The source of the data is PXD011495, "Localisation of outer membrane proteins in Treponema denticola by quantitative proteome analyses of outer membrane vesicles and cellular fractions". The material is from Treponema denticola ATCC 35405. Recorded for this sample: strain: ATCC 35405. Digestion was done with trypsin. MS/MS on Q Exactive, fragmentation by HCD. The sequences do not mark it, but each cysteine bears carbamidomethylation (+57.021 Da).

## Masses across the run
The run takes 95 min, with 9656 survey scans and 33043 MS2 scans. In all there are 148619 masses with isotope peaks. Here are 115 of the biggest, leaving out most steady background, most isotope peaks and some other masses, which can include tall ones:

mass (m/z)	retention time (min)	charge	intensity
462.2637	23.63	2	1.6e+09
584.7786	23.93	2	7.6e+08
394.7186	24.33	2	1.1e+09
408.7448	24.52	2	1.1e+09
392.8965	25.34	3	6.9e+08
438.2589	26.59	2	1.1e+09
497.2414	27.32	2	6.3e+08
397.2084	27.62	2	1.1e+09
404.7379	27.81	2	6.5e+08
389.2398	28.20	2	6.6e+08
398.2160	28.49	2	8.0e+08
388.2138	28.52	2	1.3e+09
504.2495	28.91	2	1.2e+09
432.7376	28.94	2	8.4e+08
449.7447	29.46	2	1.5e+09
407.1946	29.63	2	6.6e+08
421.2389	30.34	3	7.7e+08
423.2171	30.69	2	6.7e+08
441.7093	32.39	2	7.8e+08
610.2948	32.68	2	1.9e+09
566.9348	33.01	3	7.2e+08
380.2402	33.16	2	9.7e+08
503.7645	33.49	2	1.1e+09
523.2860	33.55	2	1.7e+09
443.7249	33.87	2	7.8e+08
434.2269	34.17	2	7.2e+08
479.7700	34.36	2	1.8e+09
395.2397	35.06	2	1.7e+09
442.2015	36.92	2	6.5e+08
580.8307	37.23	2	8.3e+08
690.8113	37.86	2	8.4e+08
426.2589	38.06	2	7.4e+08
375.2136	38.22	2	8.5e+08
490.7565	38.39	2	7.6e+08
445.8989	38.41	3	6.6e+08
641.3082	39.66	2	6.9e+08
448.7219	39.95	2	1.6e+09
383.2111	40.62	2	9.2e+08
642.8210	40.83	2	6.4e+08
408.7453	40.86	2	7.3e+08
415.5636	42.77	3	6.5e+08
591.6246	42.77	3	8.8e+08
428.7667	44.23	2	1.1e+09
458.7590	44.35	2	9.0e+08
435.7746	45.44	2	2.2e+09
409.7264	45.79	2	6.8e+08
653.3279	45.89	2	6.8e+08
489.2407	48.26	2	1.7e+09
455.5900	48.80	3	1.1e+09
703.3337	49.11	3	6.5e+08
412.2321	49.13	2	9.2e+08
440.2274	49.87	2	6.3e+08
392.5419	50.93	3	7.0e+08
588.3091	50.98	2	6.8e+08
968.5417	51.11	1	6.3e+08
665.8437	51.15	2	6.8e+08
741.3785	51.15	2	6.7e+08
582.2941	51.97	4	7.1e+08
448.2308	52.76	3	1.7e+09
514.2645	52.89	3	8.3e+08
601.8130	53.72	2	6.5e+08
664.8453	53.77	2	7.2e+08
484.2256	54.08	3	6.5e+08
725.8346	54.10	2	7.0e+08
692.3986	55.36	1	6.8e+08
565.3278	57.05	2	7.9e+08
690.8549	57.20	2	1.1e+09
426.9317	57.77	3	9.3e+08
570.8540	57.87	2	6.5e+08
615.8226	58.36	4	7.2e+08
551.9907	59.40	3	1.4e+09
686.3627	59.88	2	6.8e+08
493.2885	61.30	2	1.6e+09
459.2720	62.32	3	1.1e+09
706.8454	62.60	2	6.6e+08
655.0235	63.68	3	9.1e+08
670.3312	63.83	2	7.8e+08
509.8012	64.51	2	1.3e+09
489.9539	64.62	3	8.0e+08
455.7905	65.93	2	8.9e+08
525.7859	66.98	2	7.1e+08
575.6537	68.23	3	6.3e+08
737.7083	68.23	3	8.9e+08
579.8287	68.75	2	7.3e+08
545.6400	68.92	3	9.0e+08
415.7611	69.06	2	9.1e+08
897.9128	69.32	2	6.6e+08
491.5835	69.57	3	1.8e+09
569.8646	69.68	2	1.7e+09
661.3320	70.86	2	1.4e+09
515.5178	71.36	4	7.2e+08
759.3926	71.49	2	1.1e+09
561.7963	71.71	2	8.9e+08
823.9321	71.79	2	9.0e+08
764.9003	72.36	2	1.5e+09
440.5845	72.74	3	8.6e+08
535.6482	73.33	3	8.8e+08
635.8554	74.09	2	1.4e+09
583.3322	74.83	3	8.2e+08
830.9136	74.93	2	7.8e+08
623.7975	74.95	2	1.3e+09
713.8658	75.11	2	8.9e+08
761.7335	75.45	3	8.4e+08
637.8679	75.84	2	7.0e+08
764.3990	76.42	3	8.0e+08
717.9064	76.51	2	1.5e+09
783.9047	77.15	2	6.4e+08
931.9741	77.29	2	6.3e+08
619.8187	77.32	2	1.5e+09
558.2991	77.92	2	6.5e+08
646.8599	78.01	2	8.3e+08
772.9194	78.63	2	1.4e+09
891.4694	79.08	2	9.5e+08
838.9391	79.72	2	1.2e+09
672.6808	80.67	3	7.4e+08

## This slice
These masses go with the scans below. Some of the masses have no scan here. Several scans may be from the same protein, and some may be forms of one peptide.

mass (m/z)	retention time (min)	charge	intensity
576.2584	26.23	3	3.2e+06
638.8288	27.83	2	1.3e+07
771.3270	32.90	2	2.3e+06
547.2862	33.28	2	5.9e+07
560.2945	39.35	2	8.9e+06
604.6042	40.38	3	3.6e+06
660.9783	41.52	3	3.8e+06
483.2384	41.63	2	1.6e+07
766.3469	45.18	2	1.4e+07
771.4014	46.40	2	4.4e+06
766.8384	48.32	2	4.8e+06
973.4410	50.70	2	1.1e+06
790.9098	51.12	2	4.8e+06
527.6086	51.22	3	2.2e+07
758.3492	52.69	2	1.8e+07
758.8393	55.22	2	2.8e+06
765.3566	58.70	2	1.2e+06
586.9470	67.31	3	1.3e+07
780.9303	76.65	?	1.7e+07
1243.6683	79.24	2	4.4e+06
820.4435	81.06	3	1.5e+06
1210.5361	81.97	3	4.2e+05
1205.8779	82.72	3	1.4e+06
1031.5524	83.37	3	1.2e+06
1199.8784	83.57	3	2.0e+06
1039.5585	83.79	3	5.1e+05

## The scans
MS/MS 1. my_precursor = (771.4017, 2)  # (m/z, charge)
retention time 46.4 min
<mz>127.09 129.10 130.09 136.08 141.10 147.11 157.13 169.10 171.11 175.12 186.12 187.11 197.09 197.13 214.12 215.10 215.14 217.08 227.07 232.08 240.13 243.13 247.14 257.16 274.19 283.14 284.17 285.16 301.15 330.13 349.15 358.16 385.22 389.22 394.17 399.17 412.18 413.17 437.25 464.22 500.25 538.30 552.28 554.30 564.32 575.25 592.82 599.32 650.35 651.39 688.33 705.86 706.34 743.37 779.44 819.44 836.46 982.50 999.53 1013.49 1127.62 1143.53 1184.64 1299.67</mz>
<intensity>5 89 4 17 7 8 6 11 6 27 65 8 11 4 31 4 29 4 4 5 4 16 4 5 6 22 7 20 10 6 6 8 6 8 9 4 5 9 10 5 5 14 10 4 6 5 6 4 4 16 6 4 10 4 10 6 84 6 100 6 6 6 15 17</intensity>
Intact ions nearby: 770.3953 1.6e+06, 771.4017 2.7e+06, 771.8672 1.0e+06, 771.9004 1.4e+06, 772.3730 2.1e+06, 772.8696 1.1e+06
Leading candidate: LEDGKYGQLTYVR
Est. probability: 0.99
Other contenders: nothing close
Protein: Elongation factor G 2 (fusA2, Q73NV3)
Labelled peaks: 136.08 [immonium Y], 175.12 [y1], 186.12 [int. GK], 215.14 [a2], 243.13 [b2], 257.16 [y2-NH3], 274.19 [y2], 301.15 [int. DGK], 349.15 [int. YGQ], 358.16 [b3], 437.25 [y3], 464.22 [int. DGKY], 538.30 [y4], 564.32 [y9^2+], 592.82 [y10^2+], 651.39 [y5], 688.33 [b6-H2O], 705.86 [y12-H2O^2+], 706.34 [b6], 779.44 [y6], 819.44 [y7-NH3], 836.46 [y7], 982.50 [y8-NH3], 999.53 [y8], 1127.62 [y9], 1184.64 [y10], 1299.67 [y11]

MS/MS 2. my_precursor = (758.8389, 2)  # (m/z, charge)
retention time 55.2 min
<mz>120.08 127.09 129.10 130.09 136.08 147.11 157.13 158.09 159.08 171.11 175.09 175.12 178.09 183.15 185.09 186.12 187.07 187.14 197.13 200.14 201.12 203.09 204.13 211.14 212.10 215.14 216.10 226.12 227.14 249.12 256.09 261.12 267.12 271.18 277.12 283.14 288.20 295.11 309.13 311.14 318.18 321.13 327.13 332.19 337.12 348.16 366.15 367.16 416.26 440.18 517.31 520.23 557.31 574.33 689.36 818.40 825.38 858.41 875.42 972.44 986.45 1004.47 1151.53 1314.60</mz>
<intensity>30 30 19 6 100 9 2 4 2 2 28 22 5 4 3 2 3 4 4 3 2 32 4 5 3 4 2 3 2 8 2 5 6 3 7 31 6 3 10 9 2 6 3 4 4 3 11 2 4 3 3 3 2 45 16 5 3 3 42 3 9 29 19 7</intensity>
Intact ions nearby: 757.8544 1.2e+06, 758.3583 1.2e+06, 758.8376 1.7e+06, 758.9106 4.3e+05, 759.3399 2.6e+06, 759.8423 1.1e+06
Leading candidate: AMYFEGEN(+0.98)GTQIR
Est. probability: 0.99
Other contenders: nothing close
Protein: Elongation factor G 2 (fusA2, Q73NV3)
Labelled peaks: 120.08 [immonium F], 136.08 [immonium Y], 158.09 [y1-NH3], 159.08 [int. GT], 175.09 [a2], 175.12 [y1], 187.07 [int. EG], 203.09 [b2], 249.12 [int. FE-CO], 267.12 [int. MY-CO], 271.18 [y2-NH3], 277.12 [int. FE], 283.14 [int. YF-CO], 288.20 [y2], 295.11 [int. MY], 311.14 [int. YF], 366.15 [b3], 416.26 [y3], 440.18 [int. YFE], 517.31 [y4], 557.31 [y5-NH3], 574.33 [y5], 689.36 [y6], 818.40 [y7], 875.42 [y8], 986.45 [y9-H2O], 1004.47 [y9], 1151.53 [y10], 1314.60 [y11]

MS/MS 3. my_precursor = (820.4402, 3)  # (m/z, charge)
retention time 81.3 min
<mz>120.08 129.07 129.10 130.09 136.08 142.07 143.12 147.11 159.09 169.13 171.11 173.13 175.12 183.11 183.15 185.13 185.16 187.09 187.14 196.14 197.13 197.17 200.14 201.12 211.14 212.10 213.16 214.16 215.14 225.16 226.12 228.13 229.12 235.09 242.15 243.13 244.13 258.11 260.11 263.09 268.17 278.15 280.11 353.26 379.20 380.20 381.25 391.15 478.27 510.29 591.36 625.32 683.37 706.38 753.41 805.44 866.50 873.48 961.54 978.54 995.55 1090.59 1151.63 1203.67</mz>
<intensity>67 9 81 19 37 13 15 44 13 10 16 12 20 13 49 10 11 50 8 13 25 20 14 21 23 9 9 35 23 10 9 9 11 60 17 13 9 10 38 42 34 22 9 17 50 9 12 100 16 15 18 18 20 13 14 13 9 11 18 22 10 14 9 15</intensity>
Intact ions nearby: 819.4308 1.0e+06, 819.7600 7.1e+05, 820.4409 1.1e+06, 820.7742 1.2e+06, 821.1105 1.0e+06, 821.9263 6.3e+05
Leading candidate: MMQIPIGLEDKLEGVVDLVTMK
Est. probability: 0.99
Other contenders: nothing close
Protein: Elongation factor G 2 (fusA2, Q73NV3)
Labelled peaks: 129.10 [y1-H2O], 130.09 [y1-NH3], 147.11 [y1], 235.09 [a2], 263.09 [b2], 268.17 [int. PIG], 278.15 [y2], 379.20 [y3], 381.25 [int. IPIG], 391.15 [b3], 478.27 [y4], 510.29 [int. PIGLE], 591.36 [y5], 625.32 [int. PIGLED], 706.38 [y6], 805.44 [y7], 873.48 [y16^2+], 961.54 [y9], 978.54 [y18^2+], 1090.59 [y10], 1203.67 [y11]

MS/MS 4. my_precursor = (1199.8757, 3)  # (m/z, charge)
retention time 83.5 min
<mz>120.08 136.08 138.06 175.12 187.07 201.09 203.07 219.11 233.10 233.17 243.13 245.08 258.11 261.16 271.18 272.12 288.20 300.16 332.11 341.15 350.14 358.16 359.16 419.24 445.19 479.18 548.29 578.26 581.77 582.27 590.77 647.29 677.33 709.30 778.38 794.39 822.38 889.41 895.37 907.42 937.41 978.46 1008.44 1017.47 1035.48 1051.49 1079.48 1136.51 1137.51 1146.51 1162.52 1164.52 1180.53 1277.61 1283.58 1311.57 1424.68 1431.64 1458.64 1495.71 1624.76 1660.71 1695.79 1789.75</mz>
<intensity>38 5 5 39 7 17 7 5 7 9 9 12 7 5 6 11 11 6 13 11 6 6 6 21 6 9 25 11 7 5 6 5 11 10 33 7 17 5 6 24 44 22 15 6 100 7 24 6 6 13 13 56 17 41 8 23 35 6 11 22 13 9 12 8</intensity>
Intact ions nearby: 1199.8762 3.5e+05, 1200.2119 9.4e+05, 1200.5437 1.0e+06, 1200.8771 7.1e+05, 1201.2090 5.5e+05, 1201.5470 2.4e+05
Leading candidate: YREEMIDAATMFSDELAEAFLEGAETEEMIR
Est. probability: 0.99
Other contenders: nothing close
Protein: Elongation factor G 2 (fusA2, Q73NV3)
Labelled peaks: 120.08 [immonium F], 136.08 [immonium Y], 175.12 [y1], 187.07 [int. DA], 201.09 [int. AE], 203.07 [int. SD], 219.11 [int. AF], 233.10 [int. TM], 233.17 [int. FL-CO], 243.13 [int. EL], 245.08 [int. DE], 258.11 [int. DAA], 261.16 [int. FL], 271.18 [y2-NH3], 272.12 [int. AEA], 288.20 [y2], 300.16 [int. IDA], 332.11 [int. SDE], 350.14 [int. FSD], 358.16 [int. DEL], 359.16 [int. DAAT], 419.24 [y3], 445.19 [int. SDEL], 479.18 [int. FSDE], 548.29 [y4], 578.26 [b4], 581.77 [b10-H2O^2+], 590.77 [b10^2+], 677.33 [y5], 709.30 [b5], 778.38 [y6], 794.39 [a6], 822.38 [b6], 889.41 [y7-H2O], 895.37 [b15^2+], 907.42 [y7], 937.41 [b7], 978.46 [y8], 1008.44 [b8], 1017.47 [y9-H2O], 1035.48 [y9], 1051.49 [a9], 1079.48 [b9], 1146.51 [y10-H2O], 1162.52 [b10-H2O], 1164.52 [y10], 1180.53 [b10], 1277.61 [y11], 1283.58 [a11], 1311.57 [b11], 1424.68 [y12], 1458.64 [b12], 1495.71 [y13], 1624.76 [y14], 1660.71 [b14], 1695.79 [y15], 1789.75 [b15]

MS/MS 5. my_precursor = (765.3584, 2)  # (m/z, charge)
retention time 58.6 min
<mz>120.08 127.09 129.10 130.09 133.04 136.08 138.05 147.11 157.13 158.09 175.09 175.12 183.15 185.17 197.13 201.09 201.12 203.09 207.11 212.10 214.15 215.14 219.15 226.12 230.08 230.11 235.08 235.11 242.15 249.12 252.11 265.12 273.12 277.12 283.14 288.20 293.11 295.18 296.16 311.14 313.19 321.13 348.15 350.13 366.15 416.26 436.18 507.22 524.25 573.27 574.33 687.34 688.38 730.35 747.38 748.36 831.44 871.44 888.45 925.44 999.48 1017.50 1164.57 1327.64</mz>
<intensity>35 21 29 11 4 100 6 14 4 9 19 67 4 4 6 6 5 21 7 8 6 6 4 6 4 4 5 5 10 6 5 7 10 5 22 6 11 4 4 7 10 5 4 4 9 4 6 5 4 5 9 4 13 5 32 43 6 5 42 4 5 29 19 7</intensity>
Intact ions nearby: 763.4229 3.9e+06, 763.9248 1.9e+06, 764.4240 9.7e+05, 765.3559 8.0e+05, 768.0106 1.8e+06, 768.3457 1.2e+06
Against scan 2, this peptide measures about 13.04 Da heavier. Recurring here: that scan's b2, b3, y1, y2, y3 and y5. Shifted by that mass: scan 2's y7 to 831.44, y8 to 888.45, y9 to 1017.50, y10 to 1164.57, y11 to 1327.64.
Leading candidate: AMYFEGE(+14.02)NGTQIR
Est. probability: 0.90
Other contenders: nothing close
Protein: Elongation factor G 2 (fusA2, Q73NV3)
Labelled peaks: 120.08 [immonium F], 136.08 [immonium Y], 158.09 [y1-NH3], 175.09 [a2], 175.12 [y1], 201.09 [int. GE(+14.02)], 203.09 [b2], 212.10 [int. TQ-H2O], 214.15 [int. QI-CO], 230.11 [int. TQ], 242.15 [int. QI], 249.12 [int. FE-CO], 273.12 [int. NGT], 277.12 [int. FE], 283.14 [int. YF-CO], 288.20 [y2], 311.14 [int. YF], 366.15 [b3], 416.26 [y3], 574.33 [y5], 688.38 [y6], 831.44 [y7], 871.44 [y8-NH3], 888.45 [y8], 999.48 [y9-H2O], 1017.50 [y9], 1164.57 [y10], 1327.64 [y11]

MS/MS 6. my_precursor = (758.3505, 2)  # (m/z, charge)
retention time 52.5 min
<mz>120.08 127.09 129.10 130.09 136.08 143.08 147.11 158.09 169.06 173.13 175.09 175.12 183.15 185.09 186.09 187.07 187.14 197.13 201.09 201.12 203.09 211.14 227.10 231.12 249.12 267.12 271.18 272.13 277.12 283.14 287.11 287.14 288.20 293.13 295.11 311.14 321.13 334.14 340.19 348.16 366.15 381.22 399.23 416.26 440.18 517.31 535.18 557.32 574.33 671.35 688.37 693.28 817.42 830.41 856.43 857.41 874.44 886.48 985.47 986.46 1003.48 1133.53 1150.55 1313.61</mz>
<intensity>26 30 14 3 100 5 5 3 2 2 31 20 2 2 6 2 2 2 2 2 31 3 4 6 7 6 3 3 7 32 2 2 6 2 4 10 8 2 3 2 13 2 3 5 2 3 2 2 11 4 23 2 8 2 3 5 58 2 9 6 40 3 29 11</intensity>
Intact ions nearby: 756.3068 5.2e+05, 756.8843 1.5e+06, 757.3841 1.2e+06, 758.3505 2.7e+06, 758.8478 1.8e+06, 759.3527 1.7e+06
Against scan 2, the neutral mass is about 0.98 Da lighter. The peaks in common include that scan's b2, b3, y1, y2, y3, y4 and y5. Moved by the same mass: scan 2's y6 to 688.37, y7 to 817.42, y8 to 874.44, y9 to 1003.48, y10 to 1150.55.
Leading candidate: AMYFEGENGTQIR
Est. probability: 0.99
Other contenders: nothing close
Protein: Elongation factor G 2 (fusA2, Q73NV3)
Labelled peaks: 120.08 [immonium F], 136.08 [immonium Y], 158.09 [y1-NH3], 169.06 [int. EG-H2O], 175.09 [a2], 175.12 [y1], 187.07 [int. EG], 203.09 [b2], 249.12 [int. FE-CO], 267.12 [int. MY-CO], 271.18 [y2-NH3], 277.12 [int. FE], 283.14 [int. YF-CO], 287.14 [int. GTQ], 288.20 [y2], 295.11 [int. MY], 311.14 [int. YF], 334.14 [int. FEG], 366.15 [b3], 399.23 [y3-NH3], 416.26 [y3], 440.18 [int. YFE], 517.31 [y4], 574.33 [y5], 671.35 [y6-NH3], 688.37 [y6], 817.42 [y7], 856.43 [y8-H2O], 857.41 [y8-NH3], 874.44 [y8], 985.47 [y9-H2O], 986.46 [y9-NH3], 1003.48 [y9], 1133.53 [y10-NH3], 1150.55 [y10], 1313.61 [y11]

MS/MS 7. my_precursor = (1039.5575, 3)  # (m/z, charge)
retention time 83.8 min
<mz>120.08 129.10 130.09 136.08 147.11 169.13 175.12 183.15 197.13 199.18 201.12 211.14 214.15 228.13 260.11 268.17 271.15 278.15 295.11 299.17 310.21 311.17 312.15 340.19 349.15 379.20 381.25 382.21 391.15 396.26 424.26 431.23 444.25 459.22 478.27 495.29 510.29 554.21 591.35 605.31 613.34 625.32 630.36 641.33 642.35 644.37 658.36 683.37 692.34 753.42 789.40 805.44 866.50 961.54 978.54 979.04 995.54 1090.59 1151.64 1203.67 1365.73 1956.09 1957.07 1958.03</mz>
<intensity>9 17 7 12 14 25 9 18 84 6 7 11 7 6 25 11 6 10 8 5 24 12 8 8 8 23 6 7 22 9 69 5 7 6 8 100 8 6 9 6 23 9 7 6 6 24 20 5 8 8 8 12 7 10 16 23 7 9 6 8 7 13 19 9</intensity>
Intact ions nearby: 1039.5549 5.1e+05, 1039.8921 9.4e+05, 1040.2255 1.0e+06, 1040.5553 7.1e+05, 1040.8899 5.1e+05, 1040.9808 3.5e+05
Compared with scan 3, this peptide measures about 657.35 Da heavier. Recurring here: scan 3's y2, y3, y4, y5, y9, y10, y11 and y18^2+.
Leading candidate: (+26.02)-LGLNAYMMQIPIGLEDKLEGVVDLVTMK
Est. probability: 0.90
Other contenders: nothing close
Protein: Elongation factor G 2 (fusA2, Q73NV3)
Labelled peaks: 129.10 [y1-H2O], 130.09 [y1-NH3], 136.08 [immonium Y], 147.11 [y1], 169.13 [a2], 183.15 [int. IP-CO], 197.13 [b2], 201.12 [int. VT], 211.14 [int. IP], 228.13 [int. LN], 260.11 [int. MQ], 268.17 [int. PIG], 278.15 [y2], 295.11 [int. YM], 299.17 [int. LNA], 310.21 [b3], 349.15 [int. NAY], 379.20 [y3], 381.25 [int. IPIG], 391.15 [int. MMQ], 396.26 [a4], 424.26 [b4], 444.25 [y8-NH3^2+], 478.27 [y4], 495.29 [b5], 510.29 [int. PIGLE], 554.21 [int. YMMQ], 591.35 [y5], 625.32 [int. PIGLED], 630.36 [a6], 641.33 [b6-NH3], 658.36 [b6], 789.40 [b7], 961.54 [y9], 978.54 [y18^2+], 979.04 [y18^2+ isotope], 1090.59 [y10], 1203.67 [y11], 1956.09 [y18]

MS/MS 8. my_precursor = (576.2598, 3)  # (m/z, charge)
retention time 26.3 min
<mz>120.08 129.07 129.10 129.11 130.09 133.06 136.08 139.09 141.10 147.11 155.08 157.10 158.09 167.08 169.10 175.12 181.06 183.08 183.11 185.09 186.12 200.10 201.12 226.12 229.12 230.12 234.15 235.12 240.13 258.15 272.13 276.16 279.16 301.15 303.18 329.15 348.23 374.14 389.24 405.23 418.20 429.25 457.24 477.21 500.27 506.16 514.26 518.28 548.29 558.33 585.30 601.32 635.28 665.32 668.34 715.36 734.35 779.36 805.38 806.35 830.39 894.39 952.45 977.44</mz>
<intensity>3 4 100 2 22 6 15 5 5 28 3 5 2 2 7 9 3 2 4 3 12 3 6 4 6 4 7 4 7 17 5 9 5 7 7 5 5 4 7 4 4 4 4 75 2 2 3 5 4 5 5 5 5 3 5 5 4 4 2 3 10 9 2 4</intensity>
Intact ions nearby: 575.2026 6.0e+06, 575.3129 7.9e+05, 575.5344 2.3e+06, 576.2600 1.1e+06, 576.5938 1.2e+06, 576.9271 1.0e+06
Leading candidate: GKDGVGATM(+15.99)DNM(+15.99)ELEK
Est. probability: 0.99
Other contenders: nothing close
Protein: Elongation factor G 2 (fusA2, Q73NV3)
Labelled peaks: 129.10 [y1-H2O], 130.09 [y1-NH3], 147.11 [y1], 169.10 [b2-NH3], 186.12 [b2], 230.12 [int. GAT], 258.15 [y2-H2O], 272.13 [int. DGV], 276.16 [y2], 301.15 [b3], 329.15 [int. DGVG], 389.24 [y3], 429.25 [a5], 457.24 [b5], 500.27 [y4-H2O], 506.16 [int. DNM(+15.99)E], 514.26 [b6], 518.28 [y4], 585.30 [b7], 665.32 [y5], 668.34 [b8-H2O], 715.36 [y6-CH4SO], 779.36 [y6], 830.39 [y7-CH4SO], 894.39 [y7]

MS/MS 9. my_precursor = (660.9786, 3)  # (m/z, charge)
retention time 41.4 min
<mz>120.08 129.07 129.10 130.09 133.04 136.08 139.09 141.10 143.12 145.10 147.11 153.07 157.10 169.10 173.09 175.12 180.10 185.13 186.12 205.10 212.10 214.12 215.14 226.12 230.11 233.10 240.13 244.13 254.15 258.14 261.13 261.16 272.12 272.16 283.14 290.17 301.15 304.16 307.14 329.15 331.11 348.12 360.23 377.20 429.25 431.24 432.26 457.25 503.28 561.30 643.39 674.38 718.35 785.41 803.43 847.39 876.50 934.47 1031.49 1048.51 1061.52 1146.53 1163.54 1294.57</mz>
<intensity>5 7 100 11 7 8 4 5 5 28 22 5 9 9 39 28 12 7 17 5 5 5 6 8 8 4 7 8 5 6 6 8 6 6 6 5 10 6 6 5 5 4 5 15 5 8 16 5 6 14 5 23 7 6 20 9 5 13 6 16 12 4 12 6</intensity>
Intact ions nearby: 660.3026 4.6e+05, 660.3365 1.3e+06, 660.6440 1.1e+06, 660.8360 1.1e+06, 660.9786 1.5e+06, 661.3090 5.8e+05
Leading candidate: GKDGVGATMDNMELEKER via the M+1 peak
Est. probability: 0.99
Other contenders: nothing close
Protein: Elongation factor G 2 (fusA2, Q73NV3)
Labelled peaks: 169.10 [b2-NH3], 175.12 [y1], 186.12 [b2], 212.10 [int. GAT-H2O], 214.12 [int. GVG], 230.11 [int. GAT], 272.12 [int. DGV], 283.14 [b3-H2O], 301.15 [b3], 304.16 [y2], 329.15 [int. DGVG], 348.12 [int. TMD], 432.26 [y3], 561.30 [y4], 674.38 [y5], 785.41 [y6-H2O], 803.43 [y6], 934.47 [y7], 1031.49 [y8-NH3], 1048.51 [y8], 1163.54 [y9], 1294.57 [y10]

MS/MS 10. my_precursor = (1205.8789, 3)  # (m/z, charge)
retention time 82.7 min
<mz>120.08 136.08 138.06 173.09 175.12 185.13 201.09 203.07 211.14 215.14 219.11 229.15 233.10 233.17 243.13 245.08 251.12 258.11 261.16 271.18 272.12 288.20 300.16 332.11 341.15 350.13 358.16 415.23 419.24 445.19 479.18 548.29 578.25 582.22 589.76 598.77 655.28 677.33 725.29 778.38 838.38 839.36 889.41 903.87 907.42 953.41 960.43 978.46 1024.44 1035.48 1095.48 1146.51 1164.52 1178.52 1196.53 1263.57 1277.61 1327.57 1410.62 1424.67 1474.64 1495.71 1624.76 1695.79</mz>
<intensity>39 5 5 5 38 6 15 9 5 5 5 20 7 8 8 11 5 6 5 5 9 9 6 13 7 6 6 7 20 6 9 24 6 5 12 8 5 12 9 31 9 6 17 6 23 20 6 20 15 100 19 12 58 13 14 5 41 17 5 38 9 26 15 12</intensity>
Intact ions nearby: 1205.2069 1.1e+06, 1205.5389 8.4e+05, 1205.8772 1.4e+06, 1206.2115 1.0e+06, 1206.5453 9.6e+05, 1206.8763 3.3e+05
Leading candidate: YREEM(+15.99)IDAATMFSDELAEAFLEGAETEEMIR via the M+2 peak
Est. probability: 0.99
Other contenders: nothing close
Protein: Elongation factor G 2 (fusA2, Q73NV3)
Labelled peaks: 120.08 [immonium F], 136.08 [immonium Y], 173.09 [int. AT], 175.12 [y1], 185.13 [int. LA], 201.09 [int. AE], 203.07 [int. SD], 215.14 [int. EL-CO], 219.11 [int. AF], 233.10 [int. TM], 233.17 [int. FL-CO], 243.13 [int. EL], 245.08 [int. DE], 258.11 [int. DAA], 261.16 [int. FL], 271.18 [y2-NH3], 272.12 [int. AEA], 288.20 [y2], 300.16 [int. IDA], 332.11 [int. SDE], 350.13 [int. FSD], 358.16 [int. DEL], 419.24 [y3], 445.19 [int. SDEL], 479.18 [int. FSDE], 548.29 [y4], 578.25 [b4], 589.76 [b10-H2O^2+], 598.77 [b10^2+], 655.28 [b11-H2O^2+], 677.33 [y5], 725.29 [b5], 778.38 [y6], 838.38 [b6], 889.41 [y7-H2O], 907.42 [y7], 953.41 [b7], 978.46 [y8], 1024.44 [b8], 1035.48 [y9], 1095.48 [b9], 1146.51 [y10-H2O], 1164.52 [y10], 1178.52 [b10-H2O], 1196.53 [b10], 1263.57 [b11-CH4SO], 1277.61 [y11], 1327.57 [b11], 1424.67 [y12], 1474.64 [b12], 1495.71 [y13], 1624.76 [y14], 1695.79 [y15]

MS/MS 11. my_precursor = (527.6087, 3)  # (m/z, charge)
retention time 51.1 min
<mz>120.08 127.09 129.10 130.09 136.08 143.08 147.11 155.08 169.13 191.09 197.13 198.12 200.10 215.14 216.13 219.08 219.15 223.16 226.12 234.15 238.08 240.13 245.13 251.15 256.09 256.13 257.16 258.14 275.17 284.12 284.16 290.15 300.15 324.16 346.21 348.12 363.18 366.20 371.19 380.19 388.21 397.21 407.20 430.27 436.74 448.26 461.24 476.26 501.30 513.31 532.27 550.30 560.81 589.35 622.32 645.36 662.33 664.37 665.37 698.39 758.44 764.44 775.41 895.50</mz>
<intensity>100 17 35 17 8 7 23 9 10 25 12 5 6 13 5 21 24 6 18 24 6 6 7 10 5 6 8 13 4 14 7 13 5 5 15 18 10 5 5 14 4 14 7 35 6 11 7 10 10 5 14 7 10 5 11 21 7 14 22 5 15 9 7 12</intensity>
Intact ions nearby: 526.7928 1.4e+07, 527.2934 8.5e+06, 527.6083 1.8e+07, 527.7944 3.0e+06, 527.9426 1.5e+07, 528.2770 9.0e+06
Leading candidate: M(+15.99)AEIPQHLLADAQK
Est. probability: 0.99
Other contenders: nothing close
Protein: Elongation factor G 2 (fusA2, Q73NV3)
Labelled peaks: 129.10 [y1-H2O], 130.09 [y1-NH3], 147.11 [y1], 155.08 [b2-CH4SO], 191.09 [a2], 219.08 [b2], 257.16 [y2-H2O], 258.14 [y2-NH3], 275.17 [y2], 284.12 [b3-CH4SO], 300.15 [int. LAD], 346.21 [y3], 348.12 [b3], 363.18 [int. PQH], 371.19 [int. LADA], 397.21 [b4-CH4SO], 448.26 [y8^2+], 476.26 [int. IPQH], 532.27 [y5], 560.81 [y10^2+], 589.35 [int. PQHLL], 622.32 [b6-CH4SO], 645.36 [y6], 758.44 [y7], 895.50 [y8]
Looks chimeric with: AAFVYAPVSK (2+, m/z 526.79): 143.08 [b2], 234.15 [y2], 290.15 [b3], 430.27 [y4], 501.30 [y5], 664.37 [y6]

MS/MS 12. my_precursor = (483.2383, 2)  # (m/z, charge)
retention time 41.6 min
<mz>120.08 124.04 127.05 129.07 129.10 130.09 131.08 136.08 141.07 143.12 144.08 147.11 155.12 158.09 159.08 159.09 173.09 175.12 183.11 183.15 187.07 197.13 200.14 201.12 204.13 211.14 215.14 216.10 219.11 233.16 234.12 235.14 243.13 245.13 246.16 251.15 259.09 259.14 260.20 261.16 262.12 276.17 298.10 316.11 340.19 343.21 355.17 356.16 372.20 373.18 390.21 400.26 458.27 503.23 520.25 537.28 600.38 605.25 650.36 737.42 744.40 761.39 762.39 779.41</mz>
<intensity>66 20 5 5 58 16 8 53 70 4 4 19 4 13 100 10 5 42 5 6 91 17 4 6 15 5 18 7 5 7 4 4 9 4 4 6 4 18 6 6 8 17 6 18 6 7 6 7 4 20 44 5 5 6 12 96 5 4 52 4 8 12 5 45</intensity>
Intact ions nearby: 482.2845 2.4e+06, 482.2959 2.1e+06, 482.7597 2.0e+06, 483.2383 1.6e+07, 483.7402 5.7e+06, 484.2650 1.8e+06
Leading candidate: GEELFNTR
Est. probability: 0.99
Other contenders: nothing close
Protein: Elongation factor G 2 (fusA2, Q73NV3)
Labelled peaks: 120.08 [immonium F], 158.09 [y1-NH3], 159.08 [a2], 175.12 [y1], 187.07 [b2], 215.14 [int. EL-CO], 216.10 [int. NT], 233.16 [int. LF-CO], 234.12 [int. FN-CO], 243.13 [int. EL], 259.09 [int. EE], 259.14 [y2-NH3], 261.16 [int. LF], 262.12 [int. FN], 276.17 [y2], 298.10 [b3-H2O], 316.11 [b3], 372.20 [y3-H2O], 373.18 [y3-NH3], 390.21 [y3], 520.25 [y4-NH3], 537.28 [y4], 650.36 [y5], 761.39 [y6-H2O], 762.39 [y6-NH3], 779.41 [y6]

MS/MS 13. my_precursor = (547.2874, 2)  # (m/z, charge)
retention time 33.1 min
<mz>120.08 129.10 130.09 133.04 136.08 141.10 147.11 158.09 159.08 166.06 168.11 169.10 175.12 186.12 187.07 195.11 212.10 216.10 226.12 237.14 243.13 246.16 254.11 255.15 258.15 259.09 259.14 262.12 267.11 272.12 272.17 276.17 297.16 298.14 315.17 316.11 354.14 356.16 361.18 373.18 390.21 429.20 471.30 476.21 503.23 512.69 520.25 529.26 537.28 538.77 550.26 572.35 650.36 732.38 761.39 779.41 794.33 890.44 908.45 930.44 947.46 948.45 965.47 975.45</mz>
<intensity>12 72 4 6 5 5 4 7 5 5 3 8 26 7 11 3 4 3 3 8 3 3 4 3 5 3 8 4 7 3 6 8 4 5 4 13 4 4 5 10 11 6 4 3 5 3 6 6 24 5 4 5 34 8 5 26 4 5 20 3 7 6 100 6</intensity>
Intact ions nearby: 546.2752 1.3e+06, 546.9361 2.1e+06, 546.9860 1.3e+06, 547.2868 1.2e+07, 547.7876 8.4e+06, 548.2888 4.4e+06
Compared with scan 12, this peptide measures about 128.10 Da heavier. Recurring here: that scan's y1, y2, y3, y4, y5 and y6. Shifted by that mass: that scan's b2 to 315.17 (b3 here).
Leading candidate: KGEELFNTR
Est. probability: 0.99
Other contenders: nothing close
Protein: Elongation factor G 2 (fusA2, Q73NV3)
Labelled peaks: 120.08 [immonium F], 158.09 [y1-NH3], 159.08 [int. GE-CO], 168.11 [b2-H2O], 169.10 [b2-NH3], 175.12 [y1], 186.12 [b2], 187.07 [int. GE], 216.10 [int. NT], 243.13 [int. EL], 259.09 [int. EE], 259.14 [y2-NH3], 262.12 [int. FN], 276.17 [y2], 297.16 [b3-H2O], 298.14 [b3-NH3], 315.17 [b3], 316.11 [int. GEE], 373.18 [y3-NH3], 390.21 [y3], 429.20 [int. GEEL], 520.25 [y4-NH3], 537.28 [y4], 538.77 [precursor-NH3^2+], 650.36 [y5], 761.39 [y6-H2O], 779.41 [y6], 890.44 [y7-H2O], 908.45 [y7], 947.46 [y8-H2O], 948.45 [y8-NH3], 965.47 [y8]

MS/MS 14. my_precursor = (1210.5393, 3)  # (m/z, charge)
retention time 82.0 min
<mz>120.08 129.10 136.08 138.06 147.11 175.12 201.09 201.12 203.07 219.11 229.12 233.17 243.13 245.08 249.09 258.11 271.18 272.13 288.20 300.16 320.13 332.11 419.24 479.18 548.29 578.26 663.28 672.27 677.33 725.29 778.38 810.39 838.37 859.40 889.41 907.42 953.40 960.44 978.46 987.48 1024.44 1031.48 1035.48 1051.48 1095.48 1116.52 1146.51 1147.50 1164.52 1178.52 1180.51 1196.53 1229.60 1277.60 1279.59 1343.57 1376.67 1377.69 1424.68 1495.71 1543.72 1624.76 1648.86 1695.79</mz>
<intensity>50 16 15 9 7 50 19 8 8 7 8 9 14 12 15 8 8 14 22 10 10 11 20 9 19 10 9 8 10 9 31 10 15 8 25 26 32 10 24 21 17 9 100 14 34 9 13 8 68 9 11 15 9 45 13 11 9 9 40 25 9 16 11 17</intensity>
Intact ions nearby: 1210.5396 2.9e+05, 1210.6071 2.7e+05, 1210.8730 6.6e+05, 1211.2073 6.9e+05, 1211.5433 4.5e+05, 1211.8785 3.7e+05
Against scan 4, the neutral mass is about 31.99 Da heavier. Recurring here: scan 4's y8, y9, y10, y11, y12, y13, y14 and y15. Shifted by that mass: that scan's b11 to 1343.57.
Leading candidate: YREEM(+15.99)IDAATM(+15.99)FSDELAEAFLEGAETEEMIR
Est. probability: 0.99
Other contenders: nothing close
Protein: Elongation factor G 2 (fusA2, Q73NV3)
Labelled peaks: 120.08 [immonium F], 136.08 [immonium Y], 175.12 [y1], 201.09 [int. AE], 201.12 [int. ID-CO], 203.07 [int. SD], 219.11 [int. AF], 229.12 [int. ID], 243.13 [int. EL], 245.08 [int. DE], 249.09 [int. TM(+15.99)], 258.11 [int. DAA], 271.18 [y2-NH3], 272.13 [int. AEA], 288.20 [y2], 300.16 [int. IDA], 320.13 [int. ATM(+15.99)], 332.11 [int. SDE], 419.24 [y3], 479.18 [int. FSDE], 548.29 [y4], 578.26 [b4], 663.28 [b11-H2O^2+], 677.33 [y5], 725.29 [b5], 778.38 [y6], 810.39 [a6], 838.37 [b6], 889.41 [y7-H2O], 907.42 [y7], 953.40 [b7], 960.44 [y8-H2O], 978.46 [y8], 1024.44 [b8], 1031.48 [b9-CH4SO], 1035.48 [y9], 1095.48 [b9], 1146.51 [y10-H2O], 1147.50 [y10-NH3], 1164.52 [y10], 1178.52 [b10-H2O], 1196.53 [b10], 1277.60 [y11], 1343.57 [b11], 1424.68 [y12], 1495.71 [y13], 1624.76 [y14], 1695.79 [y15]

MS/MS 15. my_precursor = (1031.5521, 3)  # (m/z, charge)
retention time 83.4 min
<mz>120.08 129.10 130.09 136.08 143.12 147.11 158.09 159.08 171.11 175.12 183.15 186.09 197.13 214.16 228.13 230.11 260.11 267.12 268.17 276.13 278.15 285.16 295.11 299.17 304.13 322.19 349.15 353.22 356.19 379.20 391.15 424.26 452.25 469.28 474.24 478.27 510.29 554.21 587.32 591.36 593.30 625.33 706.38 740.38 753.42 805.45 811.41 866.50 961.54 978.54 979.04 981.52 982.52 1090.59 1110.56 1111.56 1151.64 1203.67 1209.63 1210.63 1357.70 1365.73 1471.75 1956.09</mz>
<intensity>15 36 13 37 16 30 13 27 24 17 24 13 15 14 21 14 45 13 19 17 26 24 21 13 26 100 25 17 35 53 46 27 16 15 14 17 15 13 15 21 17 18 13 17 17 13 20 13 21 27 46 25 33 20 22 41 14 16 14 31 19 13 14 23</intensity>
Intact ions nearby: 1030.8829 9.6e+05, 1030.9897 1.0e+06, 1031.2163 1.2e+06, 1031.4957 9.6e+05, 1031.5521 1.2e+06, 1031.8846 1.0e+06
Leading candidate: LGLNAYMMQIPIGLEDKLEGVVDLVTMK via the M+2 peak
Est. probability: 0.90
Other contenders: nothing close
Protein: Elongation factor G 2 (fusA2, Q73NV3)
Labelled peaks: 129.10 [y1-H2O], 130.09 [y1-NH3], 136.08 [immonium Y], 143.12 [a2], 147.11 [y1], 171.11 [b2], 268.17 [int. PIG], 278.15 [y2], 285.16 [int. GLN], 299.17 [int. LNA], 349.15 [int. NAY], 356.19 [int. GLNA], 379.20 [y3], 391.15 [int. MMQ], 452.25 [b5-NH3], 469.28 [b5], 478.27 [y4], 510.29 [int. PIGLE], 554.21 [int. YMMQ], 591.36 [y5], 625.33 [int. PIGLED], 706.38 [y6], 805.45 [y7], 961.54 [y9], 978.54 [y18^2+], 979.04 [y18^2+ isotope], 1090.59 [y10], 1203.67 [y11], 1956.09 [y18]

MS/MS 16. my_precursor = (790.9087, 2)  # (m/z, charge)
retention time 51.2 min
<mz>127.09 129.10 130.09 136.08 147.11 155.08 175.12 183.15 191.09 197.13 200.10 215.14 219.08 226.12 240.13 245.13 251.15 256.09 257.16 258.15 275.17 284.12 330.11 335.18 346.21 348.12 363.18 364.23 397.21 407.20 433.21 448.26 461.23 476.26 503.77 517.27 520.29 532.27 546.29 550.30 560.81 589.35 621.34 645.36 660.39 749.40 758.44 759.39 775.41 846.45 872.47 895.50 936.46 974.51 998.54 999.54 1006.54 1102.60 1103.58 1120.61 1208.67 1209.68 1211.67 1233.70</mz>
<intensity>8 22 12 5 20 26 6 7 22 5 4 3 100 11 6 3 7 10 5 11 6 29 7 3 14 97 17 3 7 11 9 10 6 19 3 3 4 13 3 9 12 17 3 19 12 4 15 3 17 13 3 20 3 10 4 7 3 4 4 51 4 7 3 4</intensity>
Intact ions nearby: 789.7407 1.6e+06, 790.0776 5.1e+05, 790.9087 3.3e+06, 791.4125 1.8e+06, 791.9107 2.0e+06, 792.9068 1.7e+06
Same neutral mass as scan 11, at another charge and at about the same time. Recurring here: scan 11's y1, y2, y3, y5, y6, y7, y8 and y10^2+.
Leading candidate: M(+15.99)AEIPQHLLADAQK
Est. probability: 0.99
Other contenders: nothing close
Protein: Elongation factor G 2 (fusA2, Q73NV3)
Labelled peaks: 129.10 [y1-H2O], 130.09 [y1-NH3], 147.11 [y1], 155.08 [b2-CH4SO], 191.09 [a2], 200.10 [int. AQ], 219.08 [b2], 226.12 [int. PQ], 251.15 [int. HL], 257.16 [y2-H2O], 258.15 [y2-NH3], 275.17 [y2], 284.12 [b3-CH4SO], 330.11 [b3-H2O], 346.21 [y3], 348.12 [b3], 363.18 [int. PQH], 364.23 [int. HLL], 397.21 [b4-CH4SO], 461.23 [y4], 476.26 [int. IPQH], 503.77 [y9-NH3^2+], 532.27 [y5], 560.81 [y10^2+], 589.35 [int. PQHLL], 645.36 [y6], 660.39 [int. PQHLLA], 758.44 [y7], 872.47 [b8-CH4SO], 895.50 [y8], 936.46 [b8], 1102.60 [y10-H2O], 1103.58 [y10-NH3], 1120.61 [y10], 1233.70 [y11]

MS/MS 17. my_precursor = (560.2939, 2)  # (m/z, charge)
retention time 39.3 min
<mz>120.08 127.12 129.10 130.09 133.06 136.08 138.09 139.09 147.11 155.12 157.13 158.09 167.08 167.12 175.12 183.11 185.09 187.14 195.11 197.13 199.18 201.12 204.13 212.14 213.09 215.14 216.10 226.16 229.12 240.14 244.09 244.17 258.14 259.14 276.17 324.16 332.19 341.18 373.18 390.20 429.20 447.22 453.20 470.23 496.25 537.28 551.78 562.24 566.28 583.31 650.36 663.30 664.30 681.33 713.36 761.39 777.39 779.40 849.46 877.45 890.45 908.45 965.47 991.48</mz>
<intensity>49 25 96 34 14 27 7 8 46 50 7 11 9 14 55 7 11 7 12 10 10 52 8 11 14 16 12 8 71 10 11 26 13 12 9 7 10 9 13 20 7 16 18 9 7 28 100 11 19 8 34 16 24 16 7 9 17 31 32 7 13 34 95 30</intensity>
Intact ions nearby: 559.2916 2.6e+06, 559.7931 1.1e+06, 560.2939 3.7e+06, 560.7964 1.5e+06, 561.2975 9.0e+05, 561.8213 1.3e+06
Relative to scan 13, the neutral mass is about 26.01 Da heavier. Recurring here: scan 13's y1, y2, y4, y5, y6, y7 and y8. Moved by the same mass: that scan's b2 to 212.14, b3 to 341.18.
Leading candidate: (+26.02)-KGEELFNTR
Est. probability: 0.90
Other contenders: nothing close
Protein: Elongation factor G 2 (fusA2, Q73NV3)
Labelled peaks: 120.08 [immonium F], 127.12 [a1], 155.12 [b1], 158.09 [y1-NH3], 175.12 [y1], 195.11 [b2-NH3], 212.14 [b2], 216.10 [int. NT], 259.14 [y2-NH3], 276.17 [y2], 324.16 [b3-NH3], 341.18 [b3], 373.18 [y3-NH3], 390.20 [int. ELF], 453.20 [b4-NH3], 470.23 [b4], 537.28 [y4], 551.78 [precursor-NH3^2+], 566.28 [b5-NH3], 583.31 [b5], 650.36 [y5], 713.36 [b6-NH3], 779.40 [y6], 908.45 [y7], 965.47 [y8]

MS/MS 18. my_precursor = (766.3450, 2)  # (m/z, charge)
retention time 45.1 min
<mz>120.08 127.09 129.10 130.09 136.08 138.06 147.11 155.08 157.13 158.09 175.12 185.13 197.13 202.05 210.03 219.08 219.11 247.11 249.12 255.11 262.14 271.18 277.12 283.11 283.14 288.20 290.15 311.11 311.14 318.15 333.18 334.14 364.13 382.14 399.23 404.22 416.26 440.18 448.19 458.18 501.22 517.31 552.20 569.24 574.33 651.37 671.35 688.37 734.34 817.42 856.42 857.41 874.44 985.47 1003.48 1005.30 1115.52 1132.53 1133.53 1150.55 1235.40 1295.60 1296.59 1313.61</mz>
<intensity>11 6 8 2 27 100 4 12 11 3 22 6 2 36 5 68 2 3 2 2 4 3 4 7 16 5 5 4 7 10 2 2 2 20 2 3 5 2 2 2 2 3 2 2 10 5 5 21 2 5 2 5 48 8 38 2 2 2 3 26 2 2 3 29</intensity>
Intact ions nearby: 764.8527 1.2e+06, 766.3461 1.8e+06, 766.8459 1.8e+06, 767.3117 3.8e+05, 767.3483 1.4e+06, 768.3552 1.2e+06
Against scan 6, this peptide measures about 15.99 Da heavier. Recurring here: that scan's y4, y5, y6, y7, y8, y9, y10 and y11. Shifted by that mass: scan 6's b2 to 219.08, b3 to 382.14.
Leading candidate: AM(+15.99)YFEGENGTQIR
Est. probability: 0.99
Other contenders: nothing close
Protein: Elongation factor G 2 (fusA2, Q73NV3)
Labelled peaks: 120.08 [immonium F], 136.08 [immonium Y], 155.08 [b2-CH4SO], 158.09 [y1-NH3], 175.12 [y1], 219.08 [b2], 249.12 [int. FE-CO], 271.18 [y2-NH3], 277.12 [int. FE], 283.11 [int. M(+15.99)Y-CO], 283.14 [int. YF-CO], 288.20 [y2], 311.11 [int. M(+15.99)Y], 311.14 [int. YF], 318.15 [b3-CH4SO], 334.14 [int. FEG], 364.13 [b3-H2O], 382.14 [b3], 399.23 [y3-NH3], 416.26 [y3], 440.18 [int. YFE], 458.18 [int. M(+15.99)YF], 517.31 [y4], 574.33 [y5], 671.35 [y6-NH3], 688.37 [y6], 817.42 [y7], 856.42 [y8-H2O], 857.41 [y8-NH3], 874.44 [y8], 985.47 [y9-H2O], 1003.48 [y9], 1132.53 [y10-H2O], 1133.53 [y10-NH3], 1150.55 [y10], 1295.60 [y11-H2O], 1296.59 [y11-NH3], 1313.61 [y11]

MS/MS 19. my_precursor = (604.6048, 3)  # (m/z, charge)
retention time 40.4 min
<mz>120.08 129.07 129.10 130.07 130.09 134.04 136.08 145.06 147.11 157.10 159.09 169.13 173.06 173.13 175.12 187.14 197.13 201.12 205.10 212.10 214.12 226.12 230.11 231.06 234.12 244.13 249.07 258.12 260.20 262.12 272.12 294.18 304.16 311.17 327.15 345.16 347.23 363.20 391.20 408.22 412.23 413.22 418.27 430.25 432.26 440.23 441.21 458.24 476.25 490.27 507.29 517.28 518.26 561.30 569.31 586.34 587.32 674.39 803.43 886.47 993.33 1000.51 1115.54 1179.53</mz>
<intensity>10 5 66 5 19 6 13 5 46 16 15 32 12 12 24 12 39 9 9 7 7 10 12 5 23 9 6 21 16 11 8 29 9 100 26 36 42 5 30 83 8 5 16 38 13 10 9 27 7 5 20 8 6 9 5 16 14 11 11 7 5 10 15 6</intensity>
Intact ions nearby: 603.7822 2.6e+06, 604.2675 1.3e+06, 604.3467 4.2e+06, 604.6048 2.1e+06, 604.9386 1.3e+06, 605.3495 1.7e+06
Leading candidate: DGVGATMDNM(+15.99)ELEKER via the M+1 peak
Est. probability: 0.85
Other contenders: DGVGATM(+15.99)DNMELEKER via the M+1 peak (0.05)
The fragments leave the site open.
Protein: Elongation factor G 2 (fusA2, Q73NV3)
Labelled peaks (best match): 145.06 [a2], 173.06 [b2], 175.12 [y1], 244.13 [a3], 272.12 [b3], 304.16 [y2], 432.26 [y3], 561.30 [y4], 803.43 [y6], 886.47 [y7-CH4SO], 1000.51 [y8-CH4SO], 1115.54 [y9-CH4SO], 1179.53 [y9]

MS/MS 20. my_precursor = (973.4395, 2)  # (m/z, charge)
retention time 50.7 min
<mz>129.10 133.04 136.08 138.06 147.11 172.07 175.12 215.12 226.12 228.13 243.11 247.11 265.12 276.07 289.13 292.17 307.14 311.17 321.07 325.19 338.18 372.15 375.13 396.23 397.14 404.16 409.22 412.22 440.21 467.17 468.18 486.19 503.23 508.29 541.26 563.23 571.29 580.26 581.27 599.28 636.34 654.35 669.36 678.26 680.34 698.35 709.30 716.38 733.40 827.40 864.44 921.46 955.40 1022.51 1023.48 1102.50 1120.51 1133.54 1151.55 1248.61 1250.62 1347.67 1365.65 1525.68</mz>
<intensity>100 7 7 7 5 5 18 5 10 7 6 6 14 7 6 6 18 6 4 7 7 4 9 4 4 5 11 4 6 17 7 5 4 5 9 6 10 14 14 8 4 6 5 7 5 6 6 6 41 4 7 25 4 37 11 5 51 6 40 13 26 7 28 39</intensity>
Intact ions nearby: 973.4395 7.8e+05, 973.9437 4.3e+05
Leading candidate: EYKCDVETGMPQVAYR
Est. probability: 0.90
Other contenders: nothing close
Protein: Elongation factor G 2 (fusA2, Q73NV3)
Labelled peaks: 133.04 [immonium C(cam)], 136.08 [immonium Y], 175.12 [y1], 226.12 [int. PQ], 228.13 [int. QV], 265.12 [a2], 276.07 [int. CD], 289.13 [int. KC], 292.17 [int. YK], 325.19 [int. PQV], 338.18 [y2], 375.13 [int. CDV], 396.23 [int. PQVA], 404.16 [int. KCD], 409.22 [y3], 503.23 [int. KCDV], 508.29 [y4], 563.23 [b4-H2O], 636.34 [y5], 678.26 [b5-H2O], 716.38 [y6-NH3], 733.40 [y6], 827.40 [y14^2+], 864.44 [y7], 921.46 [y8], 1022.51 [y9], 1133.54 [y10-H2O], 1151.55 [y10], 1250.62 [y11], 1365.65 [y12], 1525.68 [y13]

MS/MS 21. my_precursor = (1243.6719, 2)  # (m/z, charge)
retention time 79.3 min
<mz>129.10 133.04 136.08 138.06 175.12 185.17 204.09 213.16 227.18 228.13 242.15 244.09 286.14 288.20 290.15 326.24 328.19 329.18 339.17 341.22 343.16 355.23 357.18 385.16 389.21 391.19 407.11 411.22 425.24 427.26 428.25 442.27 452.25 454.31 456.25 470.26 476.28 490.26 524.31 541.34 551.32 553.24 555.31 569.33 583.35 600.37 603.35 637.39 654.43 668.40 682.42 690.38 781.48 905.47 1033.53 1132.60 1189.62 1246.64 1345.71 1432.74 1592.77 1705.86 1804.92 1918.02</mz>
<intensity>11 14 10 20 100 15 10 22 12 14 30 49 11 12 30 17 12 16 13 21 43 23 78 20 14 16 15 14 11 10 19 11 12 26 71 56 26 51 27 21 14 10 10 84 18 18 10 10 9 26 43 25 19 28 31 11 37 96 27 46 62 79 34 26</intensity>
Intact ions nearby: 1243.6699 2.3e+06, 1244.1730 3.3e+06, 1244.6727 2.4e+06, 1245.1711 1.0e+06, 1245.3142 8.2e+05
Leading candidate: VLDGAILVLCSVGGVQSQSITVDR
Est. probability: 0.99
Other contenders: nothing close
Protein: Elongation factor G 2 (fusA2, Q73NV3)
Labelled peaks: 133.04 [immonium C(cam)], 175.12 [y1], 185.17 [a2], 213.16 [b2], 227.18 [int. IL], 228.13 [int. VQ], 242.15 [int. GAI], 244.09 [int. DGA], 286.14 [int. LDG], 290.15 [y2], 326.24 [int. ILV], 328.19 [b3], 329.18 [int. QSI], 355.23 [int. GAIL], 357.18 [int. LDGA], 389.21 [y3], 428.25 [a5], 456.25 [b5], 490.26 [y4], 541.34 [a6], 551.32 [b6-H2O], 569.33 [b6], 603.35 [y5], 682.42 [b7], 690.38 [y6], 781.48 [b8], 905.47 [y8], 1033.53 [y9], 1132.60 [y10], 1189.62 [y11], 1246.64 [y12], 1345.71 [y13], 1432.74 [y14], 1592.77 [y15], 1705.86 [y16], 1804.92 [y17], 1918.02 [y18]

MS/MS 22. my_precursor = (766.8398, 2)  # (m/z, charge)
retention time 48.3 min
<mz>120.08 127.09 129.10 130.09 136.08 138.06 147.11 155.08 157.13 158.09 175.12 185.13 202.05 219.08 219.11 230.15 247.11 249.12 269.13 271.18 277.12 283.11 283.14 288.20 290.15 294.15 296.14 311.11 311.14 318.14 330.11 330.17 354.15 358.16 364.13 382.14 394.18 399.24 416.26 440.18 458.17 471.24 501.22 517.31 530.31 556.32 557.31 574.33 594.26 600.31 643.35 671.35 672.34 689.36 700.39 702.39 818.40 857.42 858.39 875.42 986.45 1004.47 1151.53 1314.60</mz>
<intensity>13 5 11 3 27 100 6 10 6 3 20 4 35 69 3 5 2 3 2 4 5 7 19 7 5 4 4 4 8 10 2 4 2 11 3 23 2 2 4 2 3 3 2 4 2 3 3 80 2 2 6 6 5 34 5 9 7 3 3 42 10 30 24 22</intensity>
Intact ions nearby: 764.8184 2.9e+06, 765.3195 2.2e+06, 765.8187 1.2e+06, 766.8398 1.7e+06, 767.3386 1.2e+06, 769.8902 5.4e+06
Compared with scan 18, the neutral mass is about 0.99 Da heavier. Recurring here: that scan's b2, b3, y1, y2, y3, y4 and y5. Shifted by that mass: that scan's y6 to 689.36, y7 to 818.40, y8 to 875.42, y9 to 1004.47, y10 to 1151.53.
Leading candidate: AM(+15.99)YFEGEN(+0.98)GTQIR
Est. probability: 0.99
Other contenders: nothing close
Protein: Elongation factor G 2 (fusA2, Q73NV3)
Labelled peaks: 120.08 [immonium F], 136.08 [immonium Y], 155.08 [b2-CH4SO], 158.09 [y1-NH3], 175.12 [y1], 219.08 [b2], 249.12 [int. FE-CO], 271.18 [y2-NH3], 277.12 [int. FE], 283.11 [int. M(+15.99)Y-CO], 283.14 [int. YF-CO], 288.20 [y2], 311.11 [int. M(+15.99)Y], 311.14 [int. YF], 318.14 [b3-CH4SO], 354.15 [a3], 364.13 [b3-H2O], 382.14 [b3], 399.24 [y3-NH3], 416.26 [y3], 440.18 [int. YFE], 458.17 [int. M(+15.99)YF], 517.31 [y4], 556.32 [y5-H2O], 557.31 [y5-NH3], 574.33 [y5], 594.26 [b5-CH4SO], 671.35 [y6-H2O], 672.34 [y6-NH3], 689.36 [y6], 818.40 [y7], 857.42 [y8-H2O], 858.39 [y8-NH3], 875.42 [y8], 986.45 [y9-H2O], 1004.47 [y9], 1151.53 [y10], 1314.60 [y11]

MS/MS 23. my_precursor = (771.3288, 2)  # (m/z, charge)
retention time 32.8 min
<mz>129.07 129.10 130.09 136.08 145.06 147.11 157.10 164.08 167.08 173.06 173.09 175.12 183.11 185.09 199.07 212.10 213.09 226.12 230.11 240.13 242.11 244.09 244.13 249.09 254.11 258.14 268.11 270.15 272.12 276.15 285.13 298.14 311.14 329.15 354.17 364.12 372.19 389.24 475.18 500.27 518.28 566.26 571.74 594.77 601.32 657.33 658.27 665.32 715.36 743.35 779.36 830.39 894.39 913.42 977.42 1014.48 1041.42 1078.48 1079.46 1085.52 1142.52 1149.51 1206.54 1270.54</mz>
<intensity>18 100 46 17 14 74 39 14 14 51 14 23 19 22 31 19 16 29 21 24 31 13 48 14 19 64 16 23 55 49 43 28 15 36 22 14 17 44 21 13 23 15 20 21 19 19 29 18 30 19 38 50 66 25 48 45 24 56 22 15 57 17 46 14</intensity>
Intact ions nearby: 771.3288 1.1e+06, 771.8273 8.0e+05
Compared with scan 8, this peptide measures about 185.11 Da lighter. Recurring here: scan 8's y1, y2, y3, y4, y5, y6 and y7. Shifted by that mass: scan 8's b5 to 272.12 (b3 here), b6 to 329.15 (b4 here).
Leading candidate: DGVGATM(+15.99)DNM(+15.99)ELEK
Est. probability: 0.99
Other contenders: nothing close
Protein: Elongation factor G 2 (fusA2, Q73NV3)
Labelled peaks: 129.10 [y1-H2O], 130.09 [y1-NH3], 145.06 [a2], 147.11 [y1], 173.06 [b2], 212.10 [int. GAT-H2O], 230.11 [int. GAT], 244.13 [a3], 254.11 [b3-H2O], 258.14 [y2-H2O], 272.12 [b3], 276.15 [y2], 311.14 [b4-H2O], 329.15 [b4], 364.12 [int. TM(+15.99)D], 389.24 [y3], 500.27 [y4-H2O], 518.28 [y4], 571.74 [y9^2+], 601.32 [y5-CH4SO], 665.32 [y5], 715.36 [y6-CH4SO], 779.36 [y6], 830.39 [y7-CH4SO], 894.39 [y7], 977.42 [y8-CH4SO], 1041.42 [y8], 1078.48 [y9-CH4SO], 1149.51 [y10-CH4SO], 1206.54 [y11-CH4SO], 1270.54 [y11]

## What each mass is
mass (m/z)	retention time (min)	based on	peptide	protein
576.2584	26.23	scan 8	GKDGVGATM(+15.99)DNM(+15.99)ELEK	fusA2
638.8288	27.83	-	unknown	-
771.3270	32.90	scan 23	DGVGATM(+15.99)DNM(+15.99)ELEK	fusA2
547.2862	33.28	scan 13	KGEELFNTR	fusA2
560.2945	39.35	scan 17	(+26.02)-KGEELFNTR	fusA2
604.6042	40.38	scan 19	DGVGATMDNM(+15.99)ELEKER via the M+1 peak (site uncertain)	fusA2
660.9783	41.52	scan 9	GKDGVGATMDNMELEKER via the M+1 peak	fusA2
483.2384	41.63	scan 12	GEELFNTR	fusA2
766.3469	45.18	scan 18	AM(+15.99)YFEGENGTQIR	fusA2
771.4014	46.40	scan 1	LEDGKYGQLTYVR	fusA2
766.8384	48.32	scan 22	AM(+15.99)YFEGEN(+0.98)GTQIR	fusA2
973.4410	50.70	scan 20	EYKCDVETGMPQVAYR	fusA2
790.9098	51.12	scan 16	M(+15.99)AEIPQHLLADAQK	fusA2
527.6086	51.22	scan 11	M(+15.99)AEIPQHLLADAQK	fusA2
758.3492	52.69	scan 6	AMYFEGENGTQIR	fusA2
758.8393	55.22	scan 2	AMYFEGEN(+0.98)GTQIR	fusA2
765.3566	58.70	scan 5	AMYFEGE(+14.02)NGTQIR	fusA2
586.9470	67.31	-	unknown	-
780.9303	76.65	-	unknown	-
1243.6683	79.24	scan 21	VLDGAILVLCSVGGVQSQSITVDR	fusA2
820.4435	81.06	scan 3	MMQIPIGLEDKLEGVVDLVTMK	fusA2
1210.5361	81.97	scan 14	YREEM(+15.99)IDAATM(+15.99)FSDELAEAFLEGAETEEMIR	fusA2
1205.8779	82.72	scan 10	YREEM(+15.99)IDAATMFSDELAEAFLEGAETEEMIR via the M+2 peak	fusA2
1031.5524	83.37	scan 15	LGLNAYMMQIPIGLEDKLEGVVDLVTMK via the M+2 peak	fusA2
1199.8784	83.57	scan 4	YREEMIDAATMFSDELAEAFLEGAETEEMIR	fusA2
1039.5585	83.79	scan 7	(+26.02)-LGLNAYMMQIPIGLEDKLEGVVDLVTMK	fusA2

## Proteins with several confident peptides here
- Scans 1, 2, 3, 4, 5, 6, 7, 8, 9, 10, 11, 12, 13, 14, 15, 16, 17, 18, 19, 20, 21, 22 and 23: 14 peptides of Elongation factor G 2 (fusA2, Q73NV3). These scans cover residues 43-60, 99-122, 156-241, 315-327, 335-343 and 465-480 of its 695 residues.